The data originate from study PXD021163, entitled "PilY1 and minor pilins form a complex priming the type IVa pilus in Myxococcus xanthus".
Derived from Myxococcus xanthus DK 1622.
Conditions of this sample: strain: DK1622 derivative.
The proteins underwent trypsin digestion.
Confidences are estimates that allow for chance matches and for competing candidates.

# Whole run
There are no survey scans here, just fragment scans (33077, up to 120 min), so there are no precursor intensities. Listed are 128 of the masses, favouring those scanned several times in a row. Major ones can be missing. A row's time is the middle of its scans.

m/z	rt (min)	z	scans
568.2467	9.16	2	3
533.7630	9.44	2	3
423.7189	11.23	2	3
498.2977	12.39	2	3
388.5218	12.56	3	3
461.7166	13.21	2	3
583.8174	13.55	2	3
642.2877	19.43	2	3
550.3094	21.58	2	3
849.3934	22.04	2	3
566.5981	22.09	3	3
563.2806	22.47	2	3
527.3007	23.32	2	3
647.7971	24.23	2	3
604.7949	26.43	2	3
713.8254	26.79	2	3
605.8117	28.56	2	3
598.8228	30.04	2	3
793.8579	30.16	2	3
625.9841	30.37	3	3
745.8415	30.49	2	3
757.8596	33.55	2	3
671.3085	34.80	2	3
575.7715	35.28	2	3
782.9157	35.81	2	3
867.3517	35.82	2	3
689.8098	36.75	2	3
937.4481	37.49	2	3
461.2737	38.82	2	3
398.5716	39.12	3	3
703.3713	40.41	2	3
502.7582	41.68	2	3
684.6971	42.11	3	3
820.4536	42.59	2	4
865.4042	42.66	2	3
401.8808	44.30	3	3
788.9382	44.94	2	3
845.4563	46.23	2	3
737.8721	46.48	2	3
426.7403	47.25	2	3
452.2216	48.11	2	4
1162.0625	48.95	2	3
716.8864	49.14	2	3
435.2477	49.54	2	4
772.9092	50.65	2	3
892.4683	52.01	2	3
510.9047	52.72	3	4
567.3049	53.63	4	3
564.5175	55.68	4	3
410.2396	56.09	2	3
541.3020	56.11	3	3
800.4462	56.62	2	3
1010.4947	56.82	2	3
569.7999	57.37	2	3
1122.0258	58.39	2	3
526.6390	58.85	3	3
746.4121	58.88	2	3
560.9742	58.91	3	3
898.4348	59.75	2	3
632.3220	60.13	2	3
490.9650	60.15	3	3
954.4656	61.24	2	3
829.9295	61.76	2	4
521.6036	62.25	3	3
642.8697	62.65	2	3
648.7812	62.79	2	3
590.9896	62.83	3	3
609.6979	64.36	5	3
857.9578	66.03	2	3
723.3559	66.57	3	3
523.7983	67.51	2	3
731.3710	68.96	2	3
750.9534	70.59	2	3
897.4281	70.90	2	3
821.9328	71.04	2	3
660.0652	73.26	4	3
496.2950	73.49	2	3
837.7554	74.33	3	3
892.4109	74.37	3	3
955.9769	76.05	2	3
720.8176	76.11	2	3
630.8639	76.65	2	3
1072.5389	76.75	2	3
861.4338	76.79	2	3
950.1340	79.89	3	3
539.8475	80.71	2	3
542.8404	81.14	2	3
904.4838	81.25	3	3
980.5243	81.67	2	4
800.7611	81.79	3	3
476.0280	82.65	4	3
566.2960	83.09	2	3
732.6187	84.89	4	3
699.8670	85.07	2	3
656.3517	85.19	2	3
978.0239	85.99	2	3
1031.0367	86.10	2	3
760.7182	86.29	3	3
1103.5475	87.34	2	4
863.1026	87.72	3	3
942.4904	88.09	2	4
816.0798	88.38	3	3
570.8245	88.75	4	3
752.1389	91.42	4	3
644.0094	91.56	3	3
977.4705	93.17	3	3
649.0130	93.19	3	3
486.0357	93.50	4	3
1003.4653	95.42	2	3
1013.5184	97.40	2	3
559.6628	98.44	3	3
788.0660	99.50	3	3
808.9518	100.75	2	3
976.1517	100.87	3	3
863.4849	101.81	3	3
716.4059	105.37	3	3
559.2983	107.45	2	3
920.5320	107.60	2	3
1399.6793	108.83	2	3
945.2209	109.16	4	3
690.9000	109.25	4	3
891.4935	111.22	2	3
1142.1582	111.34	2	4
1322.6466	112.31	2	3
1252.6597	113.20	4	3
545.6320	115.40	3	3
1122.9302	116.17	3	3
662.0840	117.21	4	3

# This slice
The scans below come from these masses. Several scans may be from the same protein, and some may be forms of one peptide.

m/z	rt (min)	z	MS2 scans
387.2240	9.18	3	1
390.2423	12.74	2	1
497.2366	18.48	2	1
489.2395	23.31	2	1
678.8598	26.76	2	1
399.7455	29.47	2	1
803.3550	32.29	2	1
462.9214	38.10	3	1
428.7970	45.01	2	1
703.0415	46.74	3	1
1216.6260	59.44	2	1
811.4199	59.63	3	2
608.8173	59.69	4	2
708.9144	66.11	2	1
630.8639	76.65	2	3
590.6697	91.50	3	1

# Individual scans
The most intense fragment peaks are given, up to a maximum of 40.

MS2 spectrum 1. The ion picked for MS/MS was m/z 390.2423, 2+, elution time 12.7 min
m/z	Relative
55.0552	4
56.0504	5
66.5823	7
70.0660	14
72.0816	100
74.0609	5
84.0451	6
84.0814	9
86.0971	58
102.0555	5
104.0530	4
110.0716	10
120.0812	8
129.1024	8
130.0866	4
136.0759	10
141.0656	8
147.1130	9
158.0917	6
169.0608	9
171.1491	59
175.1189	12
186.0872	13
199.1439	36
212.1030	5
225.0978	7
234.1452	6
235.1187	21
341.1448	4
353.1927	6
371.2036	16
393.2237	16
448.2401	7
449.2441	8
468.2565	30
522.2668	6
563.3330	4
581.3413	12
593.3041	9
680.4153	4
ID: VVIPHSK
Match confidence: high, 99%
Annotation:
147.11 y1
234.15 y2
371.20 y3
468.26 y4
581.34 y5
680.42 y6
199.14 b2
129.10 y1-H2O
130.09 y1-NH3
353.19 y3-H2O
563.33 y5-H2O
171.15 a2
225.10 internal HS
235.12 internal PH
70.07 immonium P
72.08 immonium V
84.08 immonium K-NH3
86.10 immonium L/I
110.07 immonium H

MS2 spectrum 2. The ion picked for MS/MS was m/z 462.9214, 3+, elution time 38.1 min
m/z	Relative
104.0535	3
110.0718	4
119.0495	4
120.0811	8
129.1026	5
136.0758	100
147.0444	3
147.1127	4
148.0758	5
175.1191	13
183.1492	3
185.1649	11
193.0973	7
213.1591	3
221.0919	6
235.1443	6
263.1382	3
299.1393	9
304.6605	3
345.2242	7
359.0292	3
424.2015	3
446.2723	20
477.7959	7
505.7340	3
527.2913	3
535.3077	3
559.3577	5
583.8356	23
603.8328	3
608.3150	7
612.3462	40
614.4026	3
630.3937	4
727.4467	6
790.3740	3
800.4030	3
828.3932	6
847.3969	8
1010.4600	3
ID: YGPDRAPAITGIR
Match confidence: high, 99%
Annotation:
175.12 y1
345.22 y3
446.27 y4
559.36 y5
630.39 y6
727.45 y7
477.80 y9^2
535.31 y10^2
583.84 y11^2
612.35 y12^2
221.09 b2
828.39 b8
603.83 y12-NH3^2
193.10 a2
800.40 a8
608.32 internal PDRAPA
136.08 immonium Y

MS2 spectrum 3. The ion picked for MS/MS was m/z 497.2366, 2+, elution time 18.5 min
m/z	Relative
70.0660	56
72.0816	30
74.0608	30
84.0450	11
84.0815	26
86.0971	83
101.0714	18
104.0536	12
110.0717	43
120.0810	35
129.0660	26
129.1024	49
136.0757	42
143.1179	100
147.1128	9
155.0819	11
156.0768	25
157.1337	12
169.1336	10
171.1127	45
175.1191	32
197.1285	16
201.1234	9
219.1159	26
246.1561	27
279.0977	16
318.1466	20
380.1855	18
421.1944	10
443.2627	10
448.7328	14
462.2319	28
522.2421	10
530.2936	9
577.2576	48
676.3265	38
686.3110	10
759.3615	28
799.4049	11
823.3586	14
ID: GIM[Oxidation]VDSEAR
Match confidence: high, 99%
Annotation:
175.12 y1
246.16 y2
462.23 y4
577.26 y5
676.33 y6
823.36 y7
171.11 b2
318.15 b3
759.36 y7-CH4SO
143.12 a2
72.08 immonium V
84.05 immonium E-H2O
86.10 immonium L/I
104.05 immonium M

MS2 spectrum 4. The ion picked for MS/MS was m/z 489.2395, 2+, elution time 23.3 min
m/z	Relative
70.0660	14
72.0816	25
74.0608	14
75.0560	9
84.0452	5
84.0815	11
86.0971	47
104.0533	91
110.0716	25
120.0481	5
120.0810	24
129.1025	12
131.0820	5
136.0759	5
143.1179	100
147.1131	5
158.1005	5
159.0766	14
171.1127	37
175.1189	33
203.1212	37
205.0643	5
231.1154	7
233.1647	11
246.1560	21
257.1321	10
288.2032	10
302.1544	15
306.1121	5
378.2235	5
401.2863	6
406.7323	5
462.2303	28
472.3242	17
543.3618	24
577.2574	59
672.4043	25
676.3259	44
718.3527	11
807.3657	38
Against scan 3, the neutral mass is about 15.99 Da lighter. The peaks in common include that scan's b2, y1, y2, y4, y5 and y6. Shifted by that mass: that scan's b3 to 302.15, y7 to 807.37.
ID: GIMVDSEAR
Match confidence: high, 99%
Annotation:
175.12 y1
246.16 y2
462.23 y4
577.26 y5
676.33 y6
807.37 y7
171.11 b2
302.15 b3
143.12 a2
203.12 internal MV-CO
231.12 internal MV
72.08 immonium V
84.05 immonium E-H2O
86.10 immonium L/I
104.05 immonium M
Likely also present: TGM[Oxidation]EAAIIR [z=2] - b2 159.08, y2 288.20, b3 306.11, y3 401.29, y4 472.32, y5 543.36, y6 672.40

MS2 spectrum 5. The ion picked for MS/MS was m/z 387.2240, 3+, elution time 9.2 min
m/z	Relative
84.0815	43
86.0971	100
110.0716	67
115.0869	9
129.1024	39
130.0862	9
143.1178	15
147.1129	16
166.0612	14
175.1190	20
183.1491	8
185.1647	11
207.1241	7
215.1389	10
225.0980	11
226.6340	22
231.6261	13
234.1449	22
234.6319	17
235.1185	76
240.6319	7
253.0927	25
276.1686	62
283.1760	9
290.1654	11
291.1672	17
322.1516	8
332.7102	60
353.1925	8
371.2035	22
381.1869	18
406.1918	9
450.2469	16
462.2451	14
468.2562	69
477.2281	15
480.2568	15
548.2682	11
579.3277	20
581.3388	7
Compared with scan 1, this peptide measures about 380.18 Da heavier. Shared peaks include scan 1's y1, y2, y3, y4 and y5. Shifted by that mass: scan 1's b2 to 579.33 (b5 here).
ID: HDKVVIPHSK
Match confidence: high, 99%
Annotation:
147.11 y1
234.14 y2
371.20 y3
468.26 y4
234.63 y4^2
581.34 y5
253.09 b2
381.19 b3
480.26 b4
240.63 b4^2
579.33 b5
290.17 b5^2
129.10 y1-H2O
130.09 y1-NH3
450.25 y4-H2O
462.25 b4-H2O
231.63 b4-H2O^2
225.10 a2
353.19 a3
207.12 internal PH-CO
235.12 internal PH
322.15 internal PHS
84.08 immonium K-NH3
86.10 immonium L/I
110.07 immonium H
Likely also present: GKVEVTAADGSK [z=3] - y3 291.17, y4 406.19, y5 477.23, y6 548.27

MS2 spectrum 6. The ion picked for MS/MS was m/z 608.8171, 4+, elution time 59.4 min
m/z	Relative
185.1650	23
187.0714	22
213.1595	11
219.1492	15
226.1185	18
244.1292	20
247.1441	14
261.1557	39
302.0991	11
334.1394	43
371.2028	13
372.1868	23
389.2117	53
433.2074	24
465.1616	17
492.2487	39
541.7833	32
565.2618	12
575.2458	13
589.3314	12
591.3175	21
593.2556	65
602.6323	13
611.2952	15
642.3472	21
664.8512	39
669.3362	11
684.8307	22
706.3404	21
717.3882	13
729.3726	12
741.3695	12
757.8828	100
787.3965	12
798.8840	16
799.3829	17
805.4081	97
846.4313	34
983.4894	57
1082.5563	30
ID: VLKDEGYIGEFVVHEQTVQNK
Match confidence: high, 99%
Annotation:
261.16 y2
389.21 y3
589.33 y5
717.39 y6
846.43 y7
983.49 y8
492.25 y8^2
1082.56 y9
541.78 y9^2
591.32 y10^2
664.85 y11^2
729.37 y12^2
757.88 y13^2
213.16 b2
642.35 b6
805.41 b7
244.13 y2-NH3
371.20 y3-H2O
372.19 y3-NH3
787.40 b7-H2O
185.17 a2
187.07 internal EG
219.15 internal FV-CO
247.14 internal FV
302.10 internal DEG
334.14 internal GEF
433.21 internal GEFV
465.16 internal DEGY

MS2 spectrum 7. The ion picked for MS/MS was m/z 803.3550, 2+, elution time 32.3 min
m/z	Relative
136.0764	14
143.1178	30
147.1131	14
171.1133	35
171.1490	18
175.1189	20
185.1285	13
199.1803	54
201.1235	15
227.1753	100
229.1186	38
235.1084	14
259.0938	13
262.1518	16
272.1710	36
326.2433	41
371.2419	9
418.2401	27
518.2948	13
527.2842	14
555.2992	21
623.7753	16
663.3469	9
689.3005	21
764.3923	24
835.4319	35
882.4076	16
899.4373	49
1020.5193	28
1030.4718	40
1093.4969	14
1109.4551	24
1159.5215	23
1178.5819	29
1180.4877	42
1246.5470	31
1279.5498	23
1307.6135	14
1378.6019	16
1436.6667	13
ID: LDMSEMSEQHGVSR
Match confidence: high, 99%
Annotation:
175.12 y1
262.15 y2
418.24 y4
555.30 y5
899.44 y8
1030.47 y9
1159.52 y10
1246.55 y11
623.78 y11^2
689.30 y12^2
229.12 b2
882.41 y8-NH3
201.12 a2
Likely also present: AVEEGTGQATYEVPR [z=2] - b2 171.11, y2 272.17, y3 371.24, y5 663.35, y6 764.39, y7 835.43, y11 1178.58, y12 1307.61, y13 1436.67

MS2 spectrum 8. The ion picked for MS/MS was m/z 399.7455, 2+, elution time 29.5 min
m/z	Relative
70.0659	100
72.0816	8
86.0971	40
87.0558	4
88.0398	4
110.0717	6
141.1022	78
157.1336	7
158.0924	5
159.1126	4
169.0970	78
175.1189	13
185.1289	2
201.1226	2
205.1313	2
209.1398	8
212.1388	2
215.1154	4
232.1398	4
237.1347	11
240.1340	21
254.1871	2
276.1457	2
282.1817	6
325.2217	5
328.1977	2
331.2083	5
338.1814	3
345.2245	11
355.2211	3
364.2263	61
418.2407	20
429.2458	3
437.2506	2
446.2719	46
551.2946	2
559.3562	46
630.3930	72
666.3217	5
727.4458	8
Against scan 2, the neutral mass is about 588.27 Da lighter. The peaks in common include that scan's y1, y3, y4, y5, y6 and y7. Moved by the same mass: scan 2's b8 to 240.13 (b3 here).
ID: APAITGIR
Match confidence: high, 99%
Annotation:
175.12 y1
345.22 y3
446.27 y4
559.36 y5
630.39 y6
727.45 y7
364.23 y7^2
169.10 b2
240.13 b3
158.09 y1-NH3
328.20 y3-NH3
429.25 y4-NH3
355.22 y7-H2O^2
141.10 a2
212.14 a3
157.13 internal AI-CO
185.13 internal AI
282.18 internal PAI
70.07 immonium P
86.10 immonium L/I
Likely also present: HVTVNDLSVGR [z=3] - y2 232.14, b2 237.13, y3 331.21, b3 338.18, y4 418.24, b4 437.25, b5 551.29, b6 666.32

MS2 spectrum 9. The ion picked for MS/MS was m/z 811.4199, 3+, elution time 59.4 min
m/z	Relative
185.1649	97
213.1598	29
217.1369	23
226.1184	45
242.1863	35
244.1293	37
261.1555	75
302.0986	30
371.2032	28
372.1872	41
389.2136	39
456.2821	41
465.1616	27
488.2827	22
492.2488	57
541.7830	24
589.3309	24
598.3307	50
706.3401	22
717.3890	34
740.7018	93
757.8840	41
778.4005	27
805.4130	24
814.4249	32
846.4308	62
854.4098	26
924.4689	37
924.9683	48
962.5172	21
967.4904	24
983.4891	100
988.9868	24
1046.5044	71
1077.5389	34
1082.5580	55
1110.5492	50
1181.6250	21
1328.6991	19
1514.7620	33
The same neutral mass as scan 6, at another charge and at about the same time. Shared peaks include that scan's y5, y6, y7, y8, y8^2, y9, y9^2 and y13^2.
ID: VLKDEGYIGEFVVHEQTVQNK
Match confidence: high, 99%
Annotation:
261.16 y2
389.21 y3
488.28 y4
589.33 y5
717.39 y6
846.43 y7
983.49 y8
492.25 y8^2
1082.56 y9
541.78 y9^2
1181.63 y10
1328.70 y11
1514.76 y13
757.88 y13^2
814.42 y14^2
924.47 y16^2
988.99 y17^2
1046.50 y18^2
1110.55 y19^2
740.70 y19^3
778.40 y20^3
213.16 b2
456.28 b4
805.41 b7
244.13 y2-NH3
371.20 y3-H2O
372.19 y3-NH3
1077.54 b19-H2O^2
185.16 a2
242.19 internal LK
302.10 internal DEG
465.16 internal DEGY
924.97 y16^2 M+1

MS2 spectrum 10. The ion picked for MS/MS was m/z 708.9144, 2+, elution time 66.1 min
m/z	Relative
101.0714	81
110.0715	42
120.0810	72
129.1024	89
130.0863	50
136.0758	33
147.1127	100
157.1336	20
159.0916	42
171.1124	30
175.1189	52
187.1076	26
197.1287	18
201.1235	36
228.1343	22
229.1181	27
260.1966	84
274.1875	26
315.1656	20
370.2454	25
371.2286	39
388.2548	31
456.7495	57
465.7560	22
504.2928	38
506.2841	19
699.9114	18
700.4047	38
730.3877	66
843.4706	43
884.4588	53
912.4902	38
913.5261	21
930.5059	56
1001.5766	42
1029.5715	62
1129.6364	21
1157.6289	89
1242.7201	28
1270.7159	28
ID: RTVFPEISVQLK
Match confidence: high, 99%
Annotation:
147.11 y1
260.20 y2
388.25 y3
913.53 y8
504.29 b4
730.39 b6
843.47 b7
930.51 b8
465.76 b8^2
1029.57 b9
1157.63 b10
1270.72 b11
129.10 y1-H2O
130.09 y1-NH3
370.25 y3-H2O
371.23 y3-NH3
912.49 b8-H2O
456.75 b8-H2O^2
506.28 b9-H2O^2
1001.58 a9
1129.64 a10
1242.72 a11
699.91 p-H2O^2
700.40 p-NH3^2
187.11 internal SV
201.12 internal TV
228.13 internal VQ
315.17 internal SVQ
101.07 immonium Q
120.08 immonium F

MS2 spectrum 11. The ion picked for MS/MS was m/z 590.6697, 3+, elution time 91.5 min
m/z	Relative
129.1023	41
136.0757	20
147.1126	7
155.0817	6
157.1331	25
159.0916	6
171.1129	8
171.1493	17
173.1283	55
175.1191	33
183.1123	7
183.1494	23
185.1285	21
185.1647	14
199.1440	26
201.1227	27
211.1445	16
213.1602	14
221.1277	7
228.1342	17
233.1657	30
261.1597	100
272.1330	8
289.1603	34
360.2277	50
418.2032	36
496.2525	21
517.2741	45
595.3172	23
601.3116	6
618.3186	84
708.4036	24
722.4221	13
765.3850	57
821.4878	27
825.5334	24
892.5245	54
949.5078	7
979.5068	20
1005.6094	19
ID: VTSAHVLLALFTVENR
Match confidence: high, 99%
Annotation:
175.12 y1
289.16 y2
418.20 y3
517.27 y4
618.32 y5
765.39 y6
949.51 y8
201.12 b2
496.25 b5
595.32 b6
708.40 b7
821.49 b8
892.52 b9
1005.61 b10
272.13 y2-NH3
183.11 b2-H2O
173.13 a2
157.13 internal LA-CO
185.13 internal LA
185.16 internal VL-CO
213.16 internal VL
233.17 internal LF-CO
261.16 internal LF

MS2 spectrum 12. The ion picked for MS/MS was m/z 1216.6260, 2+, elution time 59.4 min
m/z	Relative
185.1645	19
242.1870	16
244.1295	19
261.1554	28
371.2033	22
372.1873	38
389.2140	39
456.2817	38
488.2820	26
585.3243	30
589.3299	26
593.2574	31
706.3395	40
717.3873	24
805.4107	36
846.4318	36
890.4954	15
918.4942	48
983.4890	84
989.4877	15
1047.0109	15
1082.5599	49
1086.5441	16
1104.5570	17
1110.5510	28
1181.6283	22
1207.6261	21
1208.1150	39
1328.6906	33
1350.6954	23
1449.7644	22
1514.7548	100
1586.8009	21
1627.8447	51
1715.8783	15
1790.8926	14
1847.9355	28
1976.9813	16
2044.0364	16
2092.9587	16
The same neutral mass as scan 9, in a different charge state and at about the same time. Recurring here: scan 9's y6, y7, y8, y9, y10, y11, y13 and y19^2.
ID: VLKDEGYIGEFVVHEQTVQNK
Match confidence: high, 99%
Annotation:
261.16 y2
389.21 y3
488.28 y4
589.33 y5
717.39 y6
846.43 y7
983.49 y8
1082.56 y9
1181.63 y10
1328.69 y11
1514.75 y13
1627.84 y14
1790.89 y15
1847.94 y16
1976.98 y17
1110.55 y19^2
456.28 b4
585.32 b5
805.41 b7
918.49 b8
1104.56 b10
1350.70 b12
1449.76 b13
1715.88 b15
2044.04 b18
1086.54 b19^2
244.13 y2-NH3
371.20 y3-H2O
372.19 y3-NH3
185.16 a2
890.50 a8
1207.63 p-H2O^2
1208.12 p-NH3^2
242.19 internal LK

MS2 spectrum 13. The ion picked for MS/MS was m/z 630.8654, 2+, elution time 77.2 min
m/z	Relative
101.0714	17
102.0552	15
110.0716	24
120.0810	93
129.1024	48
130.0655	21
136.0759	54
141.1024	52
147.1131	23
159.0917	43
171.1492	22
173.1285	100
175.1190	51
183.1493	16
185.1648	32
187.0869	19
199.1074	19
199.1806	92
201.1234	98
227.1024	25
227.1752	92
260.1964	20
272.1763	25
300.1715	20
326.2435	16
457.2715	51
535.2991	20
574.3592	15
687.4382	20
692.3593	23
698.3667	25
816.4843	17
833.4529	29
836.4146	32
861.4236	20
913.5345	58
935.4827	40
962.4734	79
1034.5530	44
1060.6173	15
Relative to scan 10, the neutral mass is about 156.10 Da lighter. Recurring here: scan 10's y1, y2 and y8.
ID: TVFPEISVQLK
Match confidence: high, 99%
Annotation:
147.11 y1
260.20 y2
574.36 y5
687.44 y6
816.48 y7
913.53 y8
457.27 y8^2
201.12 b2
129.10 y1-H2O
173.13 a2
101.07 immonium Q
102.06 immonium E
120.08 immonium F
Likely also present: LWTYYGFGVR [z=2] - y1 175.12, b2 300.17, y5 535.30, y6 698.37, y7 861.42, y8 962.47

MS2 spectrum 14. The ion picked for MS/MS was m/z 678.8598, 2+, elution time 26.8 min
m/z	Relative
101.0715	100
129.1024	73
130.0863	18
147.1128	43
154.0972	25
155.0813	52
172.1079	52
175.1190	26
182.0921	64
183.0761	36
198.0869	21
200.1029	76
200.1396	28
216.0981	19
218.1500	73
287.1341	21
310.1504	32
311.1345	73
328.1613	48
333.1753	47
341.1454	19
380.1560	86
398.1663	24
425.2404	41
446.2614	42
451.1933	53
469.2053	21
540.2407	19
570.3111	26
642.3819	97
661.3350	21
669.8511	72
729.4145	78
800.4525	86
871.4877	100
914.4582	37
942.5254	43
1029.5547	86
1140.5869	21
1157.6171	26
ID: QAQSAAASPVLDAK
Match confidence: high, 99%
Annotation:
147.11 y1
218.15 y2
333.18 y3
446.26 y4
642.38 y6
729.41 y7
800.45 y8
871.49 y9
942.53 y10
1029.55 y11
1157.62 y12
200.10 b2
328.16 b3
129.10 y1-H2O
130.09 y1-NH3
200.14 y2-H2O
1140.59 y12-NH3
570.31 y12-H2O^2
182.09 b2-H2O
183.08 b2-NH3
310.15 b3-H2O
311.13 b3-NH3
398.17 b4-NH3
469.21 b5-NH3
540.24 b6-NH3
101.07 a1
172.11 a2
669.85 p-H2O^2
198.09 internal QS-H2O
216.10 internal QS
287.13 internal AQS
425.24 internal PVLD

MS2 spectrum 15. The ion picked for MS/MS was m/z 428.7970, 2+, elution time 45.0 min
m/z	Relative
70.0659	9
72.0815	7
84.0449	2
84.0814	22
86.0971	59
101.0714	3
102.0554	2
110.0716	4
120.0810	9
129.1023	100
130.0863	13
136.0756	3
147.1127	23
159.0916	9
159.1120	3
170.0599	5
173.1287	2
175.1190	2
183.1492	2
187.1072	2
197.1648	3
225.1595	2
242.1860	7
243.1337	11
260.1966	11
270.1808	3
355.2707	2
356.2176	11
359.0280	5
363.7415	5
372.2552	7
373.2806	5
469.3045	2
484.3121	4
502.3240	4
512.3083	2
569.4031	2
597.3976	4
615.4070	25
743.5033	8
ID: LKLEIIK
Match confidence: low, 50%
Next best: LKLELLK [low, 50%]
The I/L forms fit the peaks equally well.
Annotation for the leading candidate:
147.11 y1
260.20 y2
373.28 y3
502.32 y4
615.41 y5
743.50 y6
372.26 y6^2
242.19 b2
355.27 b3
484.31 b4
597.40 b5
129.10 y1-H2O
130.09 y1-NH3
363.74 y6-NH3^2
225.16 b2-NH3
569.40 a5
243.13 internal LE
356.22 internal LEI
469.30 internal LEII
84.04 immonium E-H2O
84.08 immonium K-NH3
86.10 immonium L/I
102.06 immonium E

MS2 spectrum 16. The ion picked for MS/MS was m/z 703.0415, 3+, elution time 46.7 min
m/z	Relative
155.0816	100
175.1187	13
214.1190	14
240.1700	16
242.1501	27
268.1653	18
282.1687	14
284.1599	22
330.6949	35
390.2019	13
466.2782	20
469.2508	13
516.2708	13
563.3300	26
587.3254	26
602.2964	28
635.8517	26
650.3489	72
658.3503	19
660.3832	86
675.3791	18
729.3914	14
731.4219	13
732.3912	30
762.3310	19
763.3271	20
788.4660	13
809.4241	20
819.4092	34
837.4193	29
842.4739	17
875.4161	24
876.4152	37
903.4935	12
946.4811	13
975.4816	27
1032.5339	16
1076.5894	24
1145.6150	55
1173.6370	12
ID: SRPGAPPSSPPPFTAPPPPPR
Match confidence: fairly high, 90%
Annotation:
175.12 y1
466.28 y4
563.33 y5
282.17 y5^2
660.38 y6
330.69 y6^2
731.42 y7
1076.59 y10
1173.64 y11
587.33 y11^2
635.85 y12^2
469.25 b5
837.42 b9
516.27 b11^2
819.41 b9-H2O
809.42 a9

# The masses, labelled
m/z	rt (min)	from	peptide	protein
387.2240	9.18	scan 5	HDKVVIPHSK	rpsH
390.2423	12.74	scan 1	VVIPHSK	rpsH
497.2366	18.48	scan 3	GIM[Oxidation]VDSEAR	rpsH
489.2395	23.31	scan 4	GIMVDSEAR	rpsH
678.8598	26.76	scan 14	QAQSAAASPVLDAK	ClpA/B family protein (Q1D4S0)
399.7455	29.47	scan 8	APAITGIR	rpsH
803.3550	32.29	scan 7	LDMSEMSEQHGVSR	ClpA/B family protein (Q1D4S0)
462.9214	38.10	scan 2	YGPDRAPAITGIR	rpsH
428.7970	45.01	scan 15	LKLEIIK (I or L uncertain)	rpsH
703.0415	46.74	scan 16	SRPGAPPSSPPPFTAPPPPPR	ClpA/B family protein (Q1D4S0)
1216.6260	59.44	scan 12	VLKDEGYIGEFVVHEQTVQNK	rpsH
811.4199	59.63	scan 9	VLKDEGYIGEFVVHEQTVQNK	rpsH
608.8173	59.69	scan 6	VLKDEGYIGEFVVHEQTVQNK	rpsH
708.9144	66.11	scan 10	RTVFPEISVQLK	rpsH
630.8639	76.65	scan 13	TVFPEISVQLK	rpsH
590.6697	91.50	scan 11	VTSAHVLLALFTVENR	ClpA/B family protein (Q1D4S0)

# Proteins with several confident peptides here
- Scans 1, 2, 3, 4, 5, 6, 8, 9, 10, 12, 13 and 15: 9 peptides of Small ribosomal subunit protein uS8 (rpsH, Q1D761). These scans cover residues 22-84 and 117-125 of its 138 residues.
- Scans 7, 11, 14 and 16: 4 peptides of ClpA/B family protein (MXAN_4178, Q1D4S0). These scans cover residues 25-40, 172-192, 239-252 and 604-617 of its 839 residues.